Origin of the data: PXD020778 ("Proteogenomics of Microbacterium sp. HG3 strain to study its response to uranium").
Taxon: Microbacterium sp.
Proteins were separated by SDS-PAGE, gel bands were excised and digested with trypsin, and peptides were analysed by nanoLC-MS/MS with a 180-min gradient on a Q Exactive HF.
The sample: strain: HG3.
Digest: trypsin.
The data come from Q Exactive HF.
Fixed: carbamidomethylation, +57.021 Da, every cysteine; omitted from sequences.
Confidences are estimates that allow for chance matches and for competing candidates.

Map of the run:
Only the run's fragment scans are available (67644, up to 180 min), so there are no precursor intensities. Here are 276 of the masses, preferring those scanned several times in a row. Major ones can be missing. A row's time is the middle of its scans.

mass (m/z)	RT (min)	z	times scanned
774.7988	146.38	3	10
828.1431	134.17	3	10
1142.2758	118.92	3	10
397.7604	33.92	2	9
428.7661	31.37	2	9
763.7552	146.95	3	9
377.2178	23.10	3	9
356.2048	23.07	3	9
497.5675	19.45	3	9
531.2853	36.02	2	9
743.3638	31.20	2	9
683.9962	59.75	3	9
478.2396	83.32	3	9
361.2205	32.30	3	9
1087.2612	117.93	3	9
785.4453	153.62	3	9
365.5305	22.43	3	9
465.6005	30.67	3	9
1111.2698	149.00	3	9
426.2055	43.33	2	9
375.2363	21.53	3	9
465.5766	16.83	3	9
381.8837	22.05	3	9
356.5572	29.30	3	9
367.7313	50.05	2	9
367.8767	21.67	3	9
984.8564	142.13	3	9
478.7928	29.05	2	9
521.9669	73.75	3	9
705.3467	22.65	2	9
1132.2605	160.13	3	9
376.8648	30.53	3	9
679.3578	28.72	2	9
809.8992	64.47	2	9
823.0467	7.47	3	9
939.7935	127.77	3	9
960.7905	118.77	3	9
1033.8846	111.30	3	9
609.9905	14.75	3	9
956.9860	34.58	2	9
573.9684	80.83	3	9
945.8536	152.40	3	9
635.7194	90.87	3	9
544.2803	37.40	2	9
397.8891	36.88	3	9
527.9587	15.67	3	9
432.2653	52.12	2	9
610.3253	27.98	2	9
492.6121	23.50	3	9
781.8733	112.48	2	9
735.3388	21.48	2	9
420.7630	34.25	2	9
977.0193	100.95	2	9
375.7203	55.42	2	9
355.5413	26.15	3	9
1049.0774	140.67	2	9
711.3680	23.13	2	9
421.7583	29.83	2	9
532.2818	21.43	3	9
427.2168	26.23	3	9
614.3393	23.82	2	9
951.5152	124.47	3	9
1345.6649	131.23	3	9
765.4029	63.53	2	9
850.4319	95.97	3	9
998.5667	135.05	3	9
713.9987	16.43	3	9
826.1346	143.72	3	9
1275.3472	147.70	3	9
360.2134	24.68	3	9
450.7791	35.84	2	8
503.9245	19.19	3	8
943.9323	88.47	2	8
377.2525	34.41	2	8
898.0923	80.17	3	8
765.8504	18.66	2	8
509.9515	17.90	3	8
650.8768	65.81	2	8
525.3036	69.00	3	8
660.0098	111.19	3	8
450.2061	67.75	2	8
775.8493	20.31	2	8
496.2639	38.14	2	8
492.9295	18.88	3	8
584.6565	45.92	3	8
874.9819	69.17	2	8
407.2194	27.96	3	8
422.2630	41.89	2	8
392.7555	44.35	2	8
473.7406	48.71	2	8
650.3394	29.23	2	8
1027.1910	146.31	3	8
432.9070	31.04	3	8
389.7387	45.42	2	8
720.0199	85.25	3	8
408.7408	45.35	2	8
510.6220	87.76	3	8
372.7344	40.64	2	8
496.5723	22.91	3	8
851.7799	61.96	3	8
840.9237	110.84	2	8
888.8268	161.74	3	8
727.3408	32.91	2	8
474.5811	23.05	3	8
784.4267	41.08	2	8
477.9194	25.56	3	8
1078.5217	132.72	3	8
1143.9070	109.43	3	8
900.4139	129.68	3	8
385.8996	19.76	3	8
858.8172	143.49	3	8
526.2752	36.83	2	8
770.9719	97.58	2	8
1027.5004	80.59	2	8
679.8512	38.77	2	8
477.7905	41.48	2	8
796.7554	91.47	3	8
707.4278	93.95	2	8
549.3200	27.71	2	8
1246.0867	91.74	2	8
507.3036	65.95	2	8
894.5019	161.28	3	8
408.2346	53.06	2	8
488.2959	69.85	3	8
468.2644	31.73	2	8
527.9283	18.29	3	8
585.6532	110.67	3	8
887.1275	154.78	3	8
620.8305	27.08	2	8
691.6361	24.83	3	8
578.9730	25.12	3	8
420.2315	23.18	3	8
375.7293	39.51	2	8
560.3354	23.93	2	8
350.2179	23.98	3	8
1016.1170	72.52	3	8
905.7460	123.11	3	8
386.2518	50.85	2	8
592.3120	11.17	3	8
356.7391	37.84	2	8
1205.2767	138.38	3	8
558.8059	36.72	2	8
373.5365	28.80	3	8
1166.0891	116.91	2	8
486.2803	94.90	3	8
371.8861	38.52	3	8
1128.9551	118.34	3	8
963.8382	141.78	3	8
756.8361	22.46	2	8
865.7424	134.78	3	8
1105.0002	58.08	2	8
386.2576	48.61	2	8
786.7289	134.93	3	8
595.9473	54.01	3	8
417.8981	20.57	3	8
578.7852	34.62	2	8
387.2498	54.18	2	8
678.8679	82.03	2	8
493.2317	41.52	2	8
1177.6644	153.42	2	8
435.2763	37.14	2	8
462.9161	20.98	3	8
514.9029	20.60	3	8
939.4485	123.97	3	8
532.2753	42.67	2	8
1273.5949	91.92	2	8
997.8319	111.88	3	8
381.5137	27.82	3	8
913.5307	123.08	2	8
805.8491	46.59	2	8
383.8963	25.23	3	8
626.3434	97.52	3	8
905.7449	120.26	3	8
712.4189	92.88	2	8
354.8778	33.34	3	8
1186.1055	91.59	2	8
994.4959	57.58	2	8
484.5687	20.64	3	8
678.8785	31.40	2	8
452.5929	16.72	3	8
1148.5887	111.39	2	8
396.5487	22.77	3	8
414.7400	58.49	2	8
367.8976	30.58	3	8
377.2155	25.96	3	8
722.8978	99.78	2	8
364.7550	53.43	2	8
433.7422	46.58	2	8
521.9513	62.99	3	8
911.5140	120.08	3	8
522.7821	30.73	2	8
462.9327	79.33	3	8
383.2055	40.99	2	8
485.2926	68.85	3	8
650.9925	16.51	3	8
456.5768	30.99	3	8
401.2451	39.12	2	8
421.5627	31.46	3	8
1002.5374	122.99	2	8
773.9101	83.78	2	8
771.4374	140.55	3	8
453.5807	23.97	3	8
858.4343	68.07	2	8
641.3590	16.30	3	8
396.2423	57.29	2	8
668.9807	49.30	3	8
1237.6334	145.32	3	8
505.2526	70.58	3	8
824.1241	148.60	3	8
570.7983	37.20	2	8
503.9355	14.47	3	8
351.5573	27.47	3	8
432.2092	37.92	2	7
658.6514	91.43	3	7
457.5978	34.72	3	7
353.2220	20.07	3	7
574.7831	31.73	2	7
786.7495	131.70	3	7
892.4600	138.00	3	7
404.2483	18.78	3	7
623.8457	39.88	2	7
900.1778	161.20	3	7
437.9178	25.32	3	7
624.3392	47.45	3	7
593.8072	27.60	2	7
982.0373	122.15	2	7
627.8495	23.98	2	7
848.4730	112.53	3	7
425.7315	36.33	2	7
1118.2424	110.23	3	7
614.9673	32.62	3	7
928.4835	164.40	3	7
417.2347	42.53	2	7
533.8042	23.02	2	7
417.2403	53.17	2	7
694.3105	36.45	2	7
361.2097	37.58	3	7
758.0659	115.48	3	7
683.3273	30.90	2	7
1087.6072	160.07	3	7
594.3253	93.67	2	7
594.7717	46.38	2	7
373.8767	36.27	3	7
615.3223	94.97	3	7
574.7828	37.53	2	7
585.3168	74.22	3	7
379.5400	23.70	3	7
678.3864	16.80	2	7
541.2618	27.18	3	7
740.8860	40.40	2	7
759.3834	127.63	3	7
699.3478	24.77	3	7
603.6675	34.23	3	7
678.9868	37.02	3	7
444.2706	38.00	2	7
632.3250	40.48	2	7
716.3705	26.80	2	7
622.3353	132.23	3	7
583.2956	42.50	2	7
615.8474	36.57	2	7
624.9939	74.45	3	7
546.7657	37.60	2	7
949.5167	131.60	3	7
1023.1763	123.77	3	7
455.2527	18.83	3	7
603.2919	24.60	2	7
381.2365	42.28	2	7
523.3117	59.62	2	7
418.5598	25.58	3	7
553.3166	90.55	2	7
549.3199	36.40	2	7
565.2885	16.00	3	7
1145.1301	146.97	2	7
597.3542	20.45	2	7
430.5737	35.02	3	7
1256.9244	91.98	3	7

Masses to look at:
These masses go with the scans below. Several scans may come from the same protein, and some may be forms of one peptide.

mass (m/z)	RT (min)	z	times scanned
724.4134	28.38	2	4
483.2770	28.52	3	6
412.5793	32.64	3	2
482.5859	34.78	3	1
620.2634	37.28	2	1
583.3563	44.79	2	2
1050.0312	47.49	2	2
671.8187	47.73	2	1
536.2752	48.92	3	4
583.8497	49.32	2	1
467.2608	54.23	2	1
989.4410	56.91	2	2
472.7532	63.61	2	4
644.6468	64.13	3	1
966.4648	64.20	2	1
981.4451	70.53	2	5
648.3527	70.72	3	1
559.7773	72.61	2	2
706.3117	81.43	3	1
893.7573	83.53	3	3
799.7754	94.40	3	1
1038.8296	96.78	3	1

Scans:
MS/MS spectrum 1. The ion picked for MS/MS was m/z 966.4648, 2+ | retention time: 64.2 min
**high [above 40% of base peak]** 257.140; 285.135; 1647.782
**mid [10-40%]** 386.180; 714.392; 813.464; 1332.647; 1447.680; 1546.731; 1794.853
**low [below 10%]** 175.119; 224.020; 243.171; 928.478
Candidates:
#1 HFTVDEFQDVSPLQNR, probability 99%
From: ATP-dependent helicase (NMQ05_11645, A0ACD4B2I9, Microbacterium maritypicum)
What each peak is:
285.135: b2
1647.782: y14
257.140: a2
1447.680: y12
813.464: y7
1332.647: y11
386.180: b3
714.392: y6
1546.731: y13
1794.853: y15
175.119: y1
928.478: y8

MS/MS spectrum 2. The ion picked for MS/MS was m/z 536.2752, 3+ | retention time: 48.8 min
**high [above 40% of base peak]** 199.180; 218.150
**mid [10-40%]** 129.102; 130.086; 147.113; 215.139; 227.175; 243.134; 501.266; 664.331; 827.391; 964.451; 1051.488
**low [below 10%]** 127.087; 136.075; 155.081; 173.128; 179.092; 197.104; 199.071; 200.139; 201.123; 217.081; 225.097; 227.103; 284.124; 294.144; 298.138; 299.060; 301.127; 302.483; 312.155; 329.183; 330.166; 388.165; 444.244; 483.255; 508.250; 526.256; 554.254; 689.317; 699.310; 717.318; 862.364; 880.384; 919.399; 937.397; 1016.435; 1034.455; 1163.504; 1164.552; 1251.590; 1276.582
Candidates:
#1 ILESLSHYYGPEAK, probability 99%
From: FAD-dependent oxidoreductase (NMQ05_14310, A0ACD4B479, Microbacterium maritypicum)
What each peak is:
199.180: a2
218.150: y2
827.391: y7
129.102: y1-H2O
227.175: b2
147.113: y1
664.331: y6
130.086: y1-NH3
501.266: y5
1051.488: y9
964.451: y8
243.134: int LE
215.139: int LE-CO
225.097: int SH
136.075: imm(Y)
330.166: y3-NH3
200.139: y2-H2O
199.071: int ES-H2O
201.123: y2-NH3
217.081: int ES
284.124: int GPE
444.244: y4
1251.590: y11
227.103: int PE
1034.455: y9-NH3
155.081: int GP
329.183: y3-H2O
127.087: int GP-CO
301.127: int HY
197.104: int SH-CO
298.138: int PEA
483.255: y5-H2O

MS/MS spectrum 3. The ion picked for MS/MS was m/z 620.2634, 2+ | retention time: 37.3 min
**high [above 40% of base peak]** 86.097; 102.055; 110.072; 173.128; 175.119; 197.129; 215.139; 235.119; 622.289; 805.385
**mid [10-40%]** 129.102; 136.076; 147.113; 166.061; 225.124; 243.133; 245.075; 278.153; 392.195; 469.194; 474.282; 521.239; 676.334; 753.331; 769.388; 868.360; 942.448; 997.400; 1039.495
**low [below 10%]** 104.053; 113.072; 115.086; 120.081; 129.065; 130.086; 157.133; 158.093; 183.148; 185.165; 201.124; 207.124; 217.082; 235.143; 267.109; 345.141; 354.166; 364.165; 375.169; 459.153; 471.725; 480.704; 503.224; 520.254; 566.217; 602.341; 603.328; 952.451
Candidates:
#1 ELEDMTENMK, probability 99%
From: Sugar porter family MFS transporter (NMQ05_18200, A0ACD4B5Z5, Microbacterium maritypicum)
What each peak is:
215.139: a2
86.097: imm(L/I)
102.055: a1
622.289: y5
225.124: b2-H2O
868.360: y7
245.075: int ED
997.400: y8
469.194: b4-H2O
392.195: y3
753.331: y6
243.133: b2
129.102: y1-H2O
147.113: y1
278.153: y2
521.239: y4
104.053: imm(M)
130.086: y1-NH3
217.082: int ED-CO
354.166: b3-H2O
503.224: y4-H2O
375.169: y3-NH3
345.141: int TEN

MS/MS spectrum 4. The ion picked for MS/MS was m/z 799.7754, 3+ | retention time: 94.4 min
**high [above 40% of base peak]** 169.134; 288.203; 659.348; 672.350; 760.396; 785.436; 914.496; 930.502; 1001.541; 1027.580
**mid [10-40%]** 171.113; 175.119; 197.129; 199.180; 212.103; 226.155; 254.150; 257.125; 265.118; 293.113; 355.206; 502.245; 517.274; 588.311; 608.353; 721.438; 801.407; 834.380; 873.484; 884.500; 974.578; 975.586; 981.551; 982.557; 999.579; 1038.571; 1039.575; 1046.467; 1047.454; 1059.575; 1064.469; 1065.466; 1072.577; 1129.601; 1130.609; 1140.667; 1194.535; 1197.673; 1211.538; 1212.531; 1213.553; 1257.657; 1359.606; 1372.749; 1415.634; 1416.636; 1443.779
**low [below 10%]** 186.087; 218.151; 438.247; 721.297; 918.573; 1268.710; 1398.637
Candidates:
#1 SEITRDVLIIGAGAAGLTAANDLR, probability 99%
From: FAD-dependent oxidoreductase (NMQ05_14310, A0ACD4B479, Microbacterium maritypicum)
What each peak is:
930.502: y9
1027.580: b9
288.203: y2
760.396: y7
914.496: b8
1001.541: y10
659.348: y6
588.311: y5
1140.667: b10
1130.609: y12 isotope
175.119: y1
1129.601: y12
873.484: y8
1257.657: y14
801.407: b7
999.579: a9
171.113: int IG
1072.577: y11
257.125: int AAN
517.274: y4
186.087: int AN
Probable co-eluting peptide: EGSYFHLTEFFGPVLGIM[Oxidation]HAK, charge 3, m/z 799.39; its peaks: y2 218.151, y4 502.245, y6 672.350, b6 721.297, y7 785.436, b7 834.380, y8 884.500, y9 981.551, b9 1064.469, b10 1211.538, b12 1415.634

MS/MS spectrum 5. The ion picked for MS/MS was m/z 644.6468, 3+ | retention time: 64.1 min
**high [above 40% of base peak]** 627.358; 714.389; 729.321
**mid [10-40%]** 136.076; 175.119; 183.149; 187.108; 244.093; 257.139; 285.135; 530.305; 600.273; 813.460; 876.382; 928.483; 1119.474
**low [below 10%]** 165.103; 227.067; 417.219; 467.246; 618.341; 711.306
Same neutral mass as scan 1, in a different charge state and at about the same time. The peaks in common include scan 1's b2, y1, y6, y7 and y8.
Candidates:
#1 HFTVDEFQDVSPLQNR, probability 99%
From: ATP-dependent helicase (NMQ05_11645, A0ACD4B2I9, Microbacterium maritypicum)
What each peak is:
714.389: y6
627.358: y5
729.321: b6
285.135: b2
928.483: y8
1119.474: b9
187.108: int VS
175.119: y1
244.093: int QD
813.460: y7
876.382: b7
600.273: b5
530.305: y4
257.139: a2
417.219: y3
711.306: b6-H2O

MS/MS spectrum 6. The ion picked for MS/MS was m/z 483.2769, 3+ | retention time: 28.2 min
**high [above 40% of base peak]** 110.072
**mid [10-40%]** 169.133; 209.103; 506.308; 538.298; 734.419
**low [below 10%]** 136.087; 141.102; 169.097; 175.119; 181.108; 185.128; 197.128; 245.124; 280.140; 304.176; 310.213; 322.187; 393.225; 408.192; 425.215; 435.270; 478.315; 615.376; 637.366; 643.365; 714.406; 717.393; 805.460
Candidates:
#1 HAILAHAPVLYSR, probability 99%
From: FAD-dependent oxidoreductase (NMQ05_14310, A0ACD4B479, Microbacterium maritypicum)
What each peak is:
110.072: imm(H)
734.419: y6
506.308: b5
209.103: b2
538.298: y4
169.133: int PV-CO
322.187: b3
197.128: int PV
181.108: a2
637.366: y5
805.460: y7
435.270: b4
393.225: int LAHA
175.119: y1
425.215: y3
478.315: a5
310.213: int PVL
169.097: int AP
717.393: y6-NH3
280.140: int AHA
304.176: b3-H2O
141.102: int AP-CO
643.365: b6
408.192: y3-NH3
245.124: y2-NH3
615.376: a6
185.128: int AI
714.406: b7

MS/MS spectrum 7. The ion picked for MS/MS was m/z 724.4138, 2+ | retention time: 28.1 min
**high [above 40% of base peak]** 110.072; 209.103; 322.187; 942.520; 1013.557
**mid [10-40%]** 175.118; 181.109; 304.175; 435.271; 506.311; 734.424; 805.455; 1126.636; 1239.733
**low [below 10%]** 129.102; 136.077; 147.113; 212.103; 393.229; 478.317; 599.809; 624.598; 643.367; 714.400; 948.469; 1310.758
Same neutral mass as scan 6, in a different charge state and at about the same time. Recurring here: that scan's b3, b4, b5, b6, b7, y1, y6 and y7.
Candidates:
#1 HAILAHAPVLYSR, probability 99%
From: FAD-dependent oxidoreductase (NMQ05_14310, A0ACD4B479, Microbacterium maritypicum)
What each peak is:
209.103: b2
110.072: imm(H)
942.520: y8
1013.557: y9
322.187: b3
734.424: y6
1126.636: y10
304.175: b3-H2O
181.109: a2
805.455: y7
1239.733: y11
506.311: b5
435.271: b4
175.118: y1
1310.758: y12
643.367: b6
478.317: a5
714.400: b7
136.077: imm(Y)

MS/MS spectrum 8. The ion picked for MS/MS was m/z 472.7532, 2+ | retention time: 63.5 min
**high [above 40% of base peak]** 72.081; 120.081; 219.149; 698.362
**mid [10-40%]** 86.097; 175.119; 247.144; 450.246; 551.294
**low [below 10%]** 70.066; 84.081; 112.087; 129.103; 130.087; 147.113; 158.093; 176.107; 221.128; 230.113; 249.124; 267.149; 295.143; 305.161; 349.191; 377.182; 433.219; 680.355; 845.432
Candidates:
#1 VFFTGAFR, probability 99%
From: Cytochrome bc1 complex cytochrome b subunit (F6W70_10200, A0AAD3X5L8, Microbacterium maritypicum)
What each peak is:
120.081: imm(F)
219.149: a2
72.081: imm(V)
698.362: y6
551.294: y5
247.144: b2
450.246: y4
175.119: y1
845.432: y7
267.149: y5-H2O++
221.128: int FT-CO
305.161: y2-NH3
680.355: y6-H2O
249.124: int FT
158.093: y1-NH3
377.182: int FTGA
230.113: int TGA
433.219: y4-NH3
295.143: int FF
112.087: imm(R-NH3)

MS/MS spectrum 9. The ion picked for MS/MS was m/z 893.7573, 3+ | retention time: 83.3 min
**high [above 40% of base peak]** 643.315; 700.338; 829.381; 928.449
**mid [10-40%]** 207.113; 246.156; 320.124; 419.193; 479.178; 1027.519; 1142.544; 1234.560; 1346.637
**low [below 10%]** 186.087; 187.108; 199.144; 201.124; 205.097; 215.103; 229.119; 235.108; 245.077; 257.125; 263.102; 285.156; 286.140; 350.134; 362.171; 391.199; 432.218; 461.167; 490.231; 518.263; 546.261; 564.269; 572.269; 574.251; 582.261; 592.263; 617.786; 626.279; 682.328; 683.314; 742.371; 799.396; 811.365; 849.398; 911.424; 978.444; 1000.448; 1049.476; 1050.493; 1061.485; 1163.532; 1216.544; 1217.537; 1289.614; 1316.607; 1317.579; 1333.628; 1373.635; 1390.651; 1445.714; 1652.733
Candidates:
#1 SFDEIKEEANAVGFDVVEGPNGEAR, probability 99%
What each peak is:
700.338: y7
829.381: y8
928.449: y9
643.315: y6
1346.637: y13
207.113: a2
320.124: int GFD
1234.560: b11
1142.544: y11
246.156: y2
419.193: int VGFD
1027.519: y10
479.178: b4
235.108: b2
592.263: b5
1049.476: b9
350.134: b3
1333.628: b12
811.365: y8-H2O
245.077: int DE
205.097: int GF
1289.614: y12
187.108: int DV-CO
1163.532: b10
1390.651: b13
263.102: int FD
1316.607: b12-NH3
432.218: y4
978.444: b8
683.314: y7-NH3
849.398: b7
215.103: int DV
617.786: b11++
582.261: b10++
186.087: int AN
1652.733: b15
546.261: y5
199.144: int VV
229.119: int VE
574.251: b5-H2O
362.171: int FDV
1445.714: y14
911.424: y9-NH3
564.269: a5
286.140: int VEG
285.156: int NAV
1373.635: b13-NH3
461.167: b4-H2O
1216.544: b11-H2O
201.124: int VE-CO
682.328: y7-H2O
257.125: int ANA

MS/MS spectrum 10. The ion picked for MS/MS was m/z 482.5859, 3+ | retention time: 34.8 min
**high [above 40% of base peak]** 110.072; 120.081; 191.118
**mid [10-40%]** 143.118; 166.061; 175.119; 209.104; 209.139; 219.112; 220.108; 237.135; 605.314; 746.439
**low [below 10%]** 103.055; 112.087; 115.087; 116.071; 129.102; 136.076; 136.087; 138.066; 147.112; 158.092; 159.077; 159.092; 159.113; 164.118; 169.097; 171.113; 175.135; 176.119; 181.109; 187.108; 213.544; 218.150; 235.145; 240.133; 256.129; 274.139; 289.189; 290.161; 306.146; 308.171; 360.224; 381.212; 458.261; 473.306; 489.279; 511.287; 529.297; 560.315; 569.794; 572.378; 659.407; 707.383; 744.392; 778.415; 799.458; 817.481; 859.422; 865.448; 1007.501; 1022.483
Candidates:
#1 VHAVYDRPFWR, probability 99%
From: FAD-dependent oxidoreductase (NMQ05_14310, A0ACD4B479, Microbacterium maritypicum)
What each peak is:
120.081: imm(F)
110.072: imm(H)
237.135: b2
605.314: y4
209.139: a2
175.119: y1
143.118: int AV-CO
209.104: int HA
136.076: imm(Y)
308.171: b3
181.109: int HA-CO
1022.483: y7-NH3
171.113: int AV
859.422: y6-NH3
112.087: imm(R-NH3)
159.092: imm(W)
158.092: y1-NH3
290.161: b3-H2O
569.794: y8++
744.392: y5-NH3
381.212: y5++
Probable co-eluting peptide: FASSVLAAAK, charge 2, m/z 482.78; its peaks: y1 147.112, y2 218.150, b2 219.112, y3 289.189, b3 306.146, y4 360.224, y5 473.306, y6 572.378, y7 659.407, y8 746.439, y9 817.481

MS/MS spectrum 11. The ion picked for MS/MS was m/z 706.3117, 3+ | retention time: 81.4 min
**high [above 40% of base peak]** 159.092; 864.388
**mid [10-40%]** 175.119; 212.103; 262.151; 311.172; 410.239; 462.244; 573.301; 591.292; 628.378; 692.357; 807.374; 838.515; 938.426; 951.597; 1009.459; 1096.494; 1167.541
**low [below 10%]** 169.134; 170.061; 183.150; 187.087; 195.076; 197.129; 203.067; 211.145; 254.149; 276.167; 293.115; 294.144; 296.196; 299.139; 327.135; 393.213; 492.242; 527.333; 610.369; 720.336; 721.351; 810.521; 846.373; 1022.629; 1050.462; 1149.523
Candidates:
#1 NPVVYYESDWGSEEWTR, probability 99%
From: FAD-dependent oxidoreductase (NMQ05_14310, A0ACD4B479, Microbacterium maritypicum)
What each peak is:
159.092: imm(W)
864.388: y7
807.374: y6
311.172: b3
591.292: y4
175.119: y1
410.239: b4
212.103: b2
462.244: y3
573.301: b5
276.167: y2
720.336: y5
1050.462: y8
393.213: b4-NH3
294.144: b3-NH3
197.129: int PV
169.134: int PV-CO
296.196: int PVV
203.067: int SD
299.139: int YY-CO
327.135: int YY
195.076: b2-NH3
846.373: y7-H2O
293.115: int YE
Probable co-eluting peptide: RISVATPLLASAMDTVTESR, charge 3, m/z 706.71; its peaks: y2 262.151, y4 492.242, b5 527.333, b6 628.378, y6 692.357, b8 838.515, y8 938.426, b9 951.597, y9 1009.459, y10 1096.494

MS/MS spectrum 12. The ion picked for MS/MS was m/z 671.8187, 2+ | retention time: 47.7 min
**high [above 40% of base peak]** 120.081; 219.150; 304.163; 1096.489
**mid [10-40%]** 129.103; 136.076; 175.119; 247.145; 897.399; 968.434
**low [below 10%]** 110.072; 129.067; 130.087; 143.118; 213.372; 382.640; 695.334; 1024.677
Candidates:
#1 FVGAASN[Deamidated]YIDER, probability 95%
From: Cytochrome bc1 complex cytochrome b subunit (F6W70_10200, A0AAD3X5L8, Microbacterium maritypicum)
What each peak is:
120.081: imm(F)
219.150: a2
1096.489: y10
304.163: b3
175.119: y1
968.434: y8
247.145: b2
136.076: imm(Y)
897.399: y7
695.334: y5
129.067: int GA

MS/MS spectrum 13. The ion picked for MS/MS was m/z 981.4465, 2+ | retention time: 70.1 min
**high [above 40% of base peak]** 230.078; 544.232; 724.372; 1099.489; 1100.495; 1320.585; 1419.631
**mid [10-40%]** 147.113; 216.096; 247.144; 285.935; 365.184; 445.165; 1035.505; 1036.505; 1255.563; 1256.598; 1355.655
Candidates:
#1 TNDNVVGYPMM[Oxidation]PVYMSK, probability 45%
#2 TNDNVVGYPM[Oxidation]MPVYMSK, probability 45%
From: Cytochrome bc1 complex cytochrome b subunit (F6W70_10200, A0AAD3X5L8, Microbacterium maritypicum)
What each peak is, assuming the first:
1099.489: y9
724.372: y6
544.232: b5
216.096: b2
365.184: y3
147.113: y1
445.165: b4

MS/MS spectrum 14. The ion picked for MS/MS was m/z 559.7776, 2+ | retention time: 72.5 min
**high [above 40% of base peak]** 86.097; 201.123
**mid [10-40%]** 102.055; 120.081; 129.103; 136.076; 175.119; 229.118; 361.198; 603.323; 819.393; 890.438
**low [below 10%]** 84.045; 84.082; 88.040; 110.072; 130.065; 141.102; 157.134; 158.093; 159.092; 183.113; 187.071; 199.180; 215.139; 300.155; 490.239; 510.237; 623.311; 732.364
Candidates:
#1 DIASEIEWR, probability 99%
From: ATP-dependent helicase (NMQ05_11645, A0ACD4B2I9, Microbacterium maritypicum)
What each peak is:
201.123: a2
86.097: imm(L/I)
890.438: y7
229.118: b2
819.393: y6
175.119: y1
102.055: imm(E)
361.198: y2
603.323: y4
84.045: imm(E-H2O)
490.239: y3
300.155: b3
732.364: y5
88.040: a1
158.093: y1-NH3
159.092: imm(W)

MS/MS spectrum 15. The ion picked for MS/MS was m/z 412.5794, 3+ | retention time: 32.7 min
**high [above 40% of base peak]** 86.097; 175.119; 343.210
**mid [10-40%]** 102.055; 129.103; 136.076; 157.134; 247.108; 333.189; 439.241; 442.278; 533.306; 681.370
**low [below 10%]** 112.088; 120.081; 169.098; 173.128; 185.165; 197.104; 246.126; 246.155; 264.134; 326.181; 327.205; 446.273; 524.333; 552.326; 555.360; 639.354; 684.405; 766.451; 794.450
Candidates:
#1 GRPGALELVPAR, probability 99%
From: ATP-dependent helicase (NMQ05_11645, A0ACD4B2I9, Microbacterium maritypicum)
What each peak is:
86.097: imm(L/I)
343.210: y3
175.119: y1
681.370: b7
102.055: imm(E)
442.278: y4
439.241: b5
326.181: y3-NH3
555.360: y5
794.450: b8
112.088: imm(R-NH3)
552.326: b6
169.098: int PA
246.155: y2
684.405: y6
197.104: b2-NH3
524.333: a6

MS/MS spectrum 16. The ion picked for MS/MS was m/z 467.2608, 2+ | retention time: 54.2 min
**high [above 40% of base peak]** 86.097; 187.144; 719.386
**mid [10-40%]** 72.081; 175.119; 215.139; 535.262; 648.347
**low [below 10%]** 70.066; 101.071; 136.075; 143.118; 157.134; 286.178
Candidates:
#1 TLALSWSR, probability 99%
From: ATP-dependent helicase (NMQ05_11645, A0ACD4B2I9, Microbacterium maritypicum)
What each peak is:
187.144: a2
719.386: y6
86.097: imm(L/I)
215.139: b2
535.262: y4
175.119: y1
648.347: y5
286.178: b3

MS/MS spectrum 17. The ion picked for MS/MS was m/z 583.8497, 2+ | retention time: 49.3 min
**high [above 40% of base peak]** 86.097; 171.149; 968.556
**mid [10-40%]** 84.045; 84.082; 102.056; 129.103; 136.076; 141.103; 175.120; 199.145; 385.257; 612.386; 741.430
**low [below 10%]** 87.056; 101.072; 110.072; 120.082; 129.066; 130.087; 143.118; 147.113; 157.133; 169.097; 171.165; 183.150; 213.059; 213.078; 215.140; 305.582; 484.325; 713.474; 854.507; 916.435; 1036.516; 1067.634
Candidates:
#1 VVGGLQ[Deamidated]QVPLR, probability 98%
From: FAD-dependent oxidoreductase (NMQ05_14310, A0ACD4B479, Microbacterium maritypicum)
What each peak is:
968.556: y9
171.149: a2
86.097: imm(L/I)
199.145: b2
741.430: y6
385.257: y3
84.045: imm(Q-NH3)
175.120: y1
612.386: y5
484.325: y4
101.072: imm(Q)
1067.634: y10
854.507: y7

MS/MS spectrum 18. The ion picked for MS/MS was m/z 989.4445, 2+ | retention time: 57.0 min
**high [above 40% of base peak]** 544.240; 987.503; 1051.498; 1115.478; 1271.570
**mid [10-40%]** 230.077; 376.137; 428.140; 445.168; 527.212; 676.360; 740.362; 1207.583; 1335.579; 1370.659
Candidates:
#1 TNDNVVGYPMM[Oxidation]PVYM[Oxidation]SK, probability 40%
#2 TNDNVVGYPM[Oxidation]MPVYM[Oxidation]SK, probability 35%
#3 TNDNVVGYPM[Oxidation]M[Oxidation]PVYMSK, probability 10%
From: Cytochrome bc1 complex cytochrome b subunit (F6W70_10200, A0AAD3X5L8, Microbacterium maritypicum)
What each peak is, assuming the first:
1051.498: y9-CH4SO
1115.478: y9
544.240: b5
1271.570: b12-CH4SO
740.362: y6
1335.579: b12
445.168: b4
527.212: b5-NH3
230.077: int ND
376.137: int PMM[Oxidation]
428.140: b4-NH3

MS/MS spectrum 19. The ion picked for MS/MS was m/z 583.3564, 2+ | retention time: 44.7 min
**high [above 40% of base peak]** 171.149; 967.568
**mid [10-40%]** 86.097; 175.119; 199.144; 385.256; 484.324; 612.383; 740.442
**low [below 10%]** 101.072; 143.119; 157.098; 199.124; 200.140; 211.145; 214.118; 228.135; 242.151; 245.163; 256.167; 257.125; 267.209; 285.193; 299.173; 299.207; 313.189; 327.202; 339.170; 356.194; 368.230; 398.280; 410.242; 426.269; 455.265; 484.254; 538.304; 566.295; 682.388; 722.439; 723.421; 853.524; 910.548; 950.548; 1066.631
Relative to scan 17, the neutral mass is about 0.99 Da lighter. The peaks in common include that scan's b2, y1, y3, y4 and y5. Moved by the same mass: that scan's y6 to 740.442, y7 to 853.524, y9 to 967.568, y10 to 1066.631.
Candidates:
#1 VVGGLQQVPLR, probability 99%
From: FAD-dependent oxidoreductase (NMQ05_14310, A0ACD4B479, Microbacterium maritypicum)
What each peak is:
967.568: y9
171.149: a2
385.256: y3
199.144: b2
740.442: y6
612.383: y5
86.097: imm(L/I)
175.119: y1
484.324: y4
910.548: y8
327.202: int VGGL
228.135: int QV
853.524: y7
214.118: int VGG
368.230: y3-NH3
1066.631: y10
723.421: y6-NH3
356.194: int QQV
313.189: b4
242.151: int LQ
101.072: imm(Q)
950.548: y9-NH3
256.167: b3
157.098: int VG
285.193: a4
426.269: b5
299.173: int GLQ
682.388: b7
200.140: int QV-CO
257.125: int QQ
211.145: int PL

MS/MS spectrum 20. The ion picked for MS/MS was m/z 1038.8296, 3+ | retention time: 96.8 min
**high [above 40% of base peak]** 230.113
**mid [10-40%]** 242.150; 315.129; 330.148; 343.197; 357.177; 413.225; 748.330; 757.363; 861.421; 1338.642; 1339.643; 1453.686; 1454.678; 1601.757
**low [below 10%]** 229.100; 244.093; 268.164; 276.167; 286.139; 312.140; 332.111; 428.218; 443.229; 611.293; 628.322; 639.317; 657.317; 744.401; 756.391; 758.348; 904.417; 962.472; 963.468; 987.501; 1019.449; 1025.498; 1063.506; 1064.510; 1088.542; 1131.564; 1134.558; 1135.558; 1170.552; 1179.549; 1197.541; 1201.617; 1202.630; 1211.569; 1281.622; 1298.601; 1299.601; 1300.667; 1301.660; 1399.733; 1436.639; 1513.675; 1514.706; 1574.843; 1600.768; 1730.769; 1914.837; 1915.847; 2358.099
Candidates: none found

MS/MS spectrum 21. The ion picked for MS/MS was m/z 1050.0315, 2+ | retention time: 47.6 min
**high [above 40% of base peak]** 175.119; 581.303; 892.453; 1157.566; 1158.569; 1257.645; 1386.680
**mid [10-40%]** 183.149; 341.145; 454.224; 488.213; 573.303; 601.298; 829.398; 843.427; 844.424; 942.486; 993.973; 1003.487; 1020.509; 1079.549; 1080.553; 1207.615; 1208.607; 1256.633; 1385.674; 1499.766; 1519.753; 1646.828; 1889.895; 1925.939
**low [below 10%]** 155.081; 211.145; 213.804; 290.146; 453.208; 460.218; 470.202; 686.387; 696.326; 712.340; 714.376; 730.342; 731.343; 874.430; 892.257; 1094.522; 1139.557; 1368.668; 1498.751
Candidates:
#1 LPGGEFIEVHQPVDKYDR, probability 98%
From: Cytochrome bc1 complex cytochrome b subunit (F6W70_10200, A0AAD3X5L8, Microbacterium maritypicum)
What each peak is:
175.119: y1
892.453: y7
581.303: y4
1158.569: y9 isotope
1157.566: y9
1386.680: b13-NH3
1207.615: b11
1385.674: y11
1020.509: y8
601.298: b6
341.145: int PGGE
1256.633: y10
573.303: a6
488.213: int PGGEF
844.424: b8 isotope
1003.487: y8-NH3
1646.828: b15
843.427: b8
942.486: b9
1079.549: b10
454.224: b5
183.149: a2
696.326: y5
1498.751: y12
686.387: a7
453.208: y3
1368.668: y11-NH3
290.146: y2
714.376: b7
874.430: y7-H2O
1139.557: y9-H2O
211.145: b2
155.081: int PG

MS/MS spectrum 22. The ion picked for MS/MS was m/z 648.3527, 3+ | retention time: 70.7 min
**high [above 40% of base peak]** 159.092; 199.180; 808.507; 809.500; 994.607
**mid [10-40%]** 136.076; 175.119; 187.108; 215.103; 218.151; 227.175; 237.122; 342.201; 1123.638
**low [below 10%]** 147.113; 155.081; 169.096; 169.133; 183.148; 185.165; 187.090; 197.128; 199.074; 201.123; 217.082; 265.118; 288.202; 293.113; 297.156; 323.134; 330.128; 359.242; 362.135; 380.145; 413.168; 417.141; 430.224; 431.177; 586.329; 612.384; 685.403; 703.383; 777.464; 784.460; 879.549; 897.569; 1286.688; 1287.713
Candidates:
#1 LIDVDTYEPLVVRPN[Deamidated]AK, probability 95%
From: Cytochrome bc1 complex cytochrome b subunit (F6W70_10200, A0AAD3X5L8, Microbacterium maritypicum)
What each peak is:
199.180: a2
994.607: y9
187.108: int DV-CO
136.076: imm(Y)
227.175: b2
342.201: b3
218.151: y2
215.103: int DV
1123.638: y10
237.122: int TY-CO
217.082: int DT
362.135: int DTY-H2O
330.128: int DVD
685.403: y6
147.113: y1
431.177: int DVDT
293.113: int YE
265.118: int TY
201.123: y2-NH3
1286.688: y11
784.460: y7
430.224: y4
897.569: y8
586.329: y5
380.145: int DTY

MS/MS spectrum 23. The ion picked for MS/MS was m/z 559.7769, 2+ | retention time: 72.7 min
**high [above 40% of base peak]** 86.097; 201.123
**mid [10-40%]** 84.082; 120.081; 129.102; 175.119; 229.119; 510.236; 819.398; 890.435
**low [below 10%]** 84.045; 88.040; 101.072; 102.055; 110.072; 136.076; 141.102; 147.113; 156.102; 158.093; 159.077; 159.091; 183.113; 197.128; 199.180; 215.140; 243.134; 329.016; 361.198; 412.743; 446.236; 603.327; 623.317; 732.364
The same precursor as scan 14 and at about the same time. Recurring here: scan 14's b2, y1, y2, y4, y5, y6 and y7.
Candidates:
#1 DIASEIEWR, probability 99%
From: ATP-dependent helicase (NMQ05_11645, A0ACD4B2I9, Microbacterium maritypicum)
What each peak is:
86.097: imm(L/I)
201.123: a2
890.435: y7
229.119: b2
819.398: y6
175.119: y1
603.327: y4
84.045: imm(E-H2O)
102.055: imm(E)
215.140: int EI-CO
361.198: y2
158.093: y1-NH3
159.077: int AS
243.134: int EI
732.364: y5
159.091: imm(W)
88.040: a1

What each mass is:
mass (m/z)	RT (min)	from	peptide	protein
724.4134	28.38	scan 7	HAILAHAPVLYSR	FAD-dependent oxidoreductase (A0ACD4B479)
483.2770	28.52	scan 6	HAILAHAPVLYSR	FAD-dependent oxidoreductase (A0ACD4B479)
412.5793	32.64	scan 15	GRPGALELVPAR	ATP-dependent helicase (A0ACD4B2I9)
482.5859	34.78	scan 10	VHAVYDRPFWR	FAD-dependent oxidoreductase (A0ACD4B479)
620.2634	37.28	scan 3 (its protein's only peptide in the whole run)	ELEDMTENMK	Sugar porter family MFS transporter (A0ACD4B5Z5) (rests on one peptide)
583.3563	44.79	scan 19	VVGGLQQVPLR	FAD-dependent oxidoreductase (A0ACD4B479)
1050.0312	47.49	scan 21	LPGGEFIEVHQPVDKYDR	Cytochrome bc1 complex cytochrome b subunit (A0AAD3X5L8)
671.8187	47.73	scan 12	FVGAASN[Deamidated]YIDER	Cytochrome bc1 complex cytochrome b subunit (A0AAD3X5L8)
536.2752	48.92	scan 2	ILESLSHYYGPEAK	FAD-dependent oxidoreductase (A0ACD4B479)
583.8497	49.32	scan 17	VVGGLQ[Deamidated]QVPLR	FAD-dependent oxidoreductase (A0ACD4B479)
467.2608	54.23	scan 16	TLALSWSR	ATP-dependent helicase (A0ACD4B2I9)
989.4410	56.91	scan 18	TNDNVVGYPMM[Oxidation]PVYM[Oxidation]SK (site uncertain)	Cytochrome bc1 complex cytochrome b subunit (A0AAD3X5L8)
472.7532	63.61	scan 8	VFFTGAFR	Cytochrome bc1 complex cytochrome b subunit (A0AAD3X5L8)
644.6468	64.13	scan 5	HFTVDEFQDVSPLQNR	ATP-dependent helicase (A0ACD4B2I9)
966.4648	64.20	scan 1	HFTVDEFQDVSPLQNR	ATP-dependent helicase (A0ACD4B2I9)
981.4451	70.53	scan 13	TNDNVVGYPMM[Oxidation]PVYMSK (site uncertain)	Cytochrome bc1 complex cytochrome b subunit (A0AAD3X5L8)
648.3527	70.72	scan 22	LIDVDTYEPLVVRPN[Deamidated]AK	Cytochrome bc1 complex cytochrome b subunit (A0AAD3X5L8)
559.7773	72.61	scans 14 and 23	DIASEIEWR	ATP-dependent helicase (A0ACD4B2I9)
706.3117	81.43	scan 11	NPVVYYESDWGSEEWTR	FAD-dependent oxidoreductase (A0ACD4B479)
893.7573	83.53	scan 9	SFDEIKEEANAVGFDVVEGPNGEAR	-
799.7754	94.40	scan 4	SEITRDVLIIGAGAAGLTAANDLR	FAD-dependent oxidoreductase (A0ACD4B479)
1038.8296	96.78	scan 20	unlabelled	-

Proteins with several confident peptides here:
- Scans 1, 5, 14, 15, 16 and 23: 4 peptides of ATP-dependent helicase (NMQ05_11645, A0ACD4B2I9, Microbacterium maritypicum). These scans cover residues 133-141, 212-227, 295-306 and 526-533 of its 573 residues.
- Scans 2, 4, 6, 7, 10, 11, 17 and 19: 6 peptides of FAD-dependent oxidoreductase (NMQ05_14310, A0ACD4B479, Microbacterium maritypicum). These scans cover residues 2-25, 210-220, 258-270, 296-306 and 361-391 of its 460 residues.
- Scans 8, 12, 13, 18, 21 and 22: 5 peptides of Cytochrome bc1 complex cytochrome b subunit (F6W70_10200, A0AAD3X5L8, Microbacterium maritypicum). These scans cover residues 21-32, 140-147, 256-272, 467-484 and 487-503 of its 603 residues.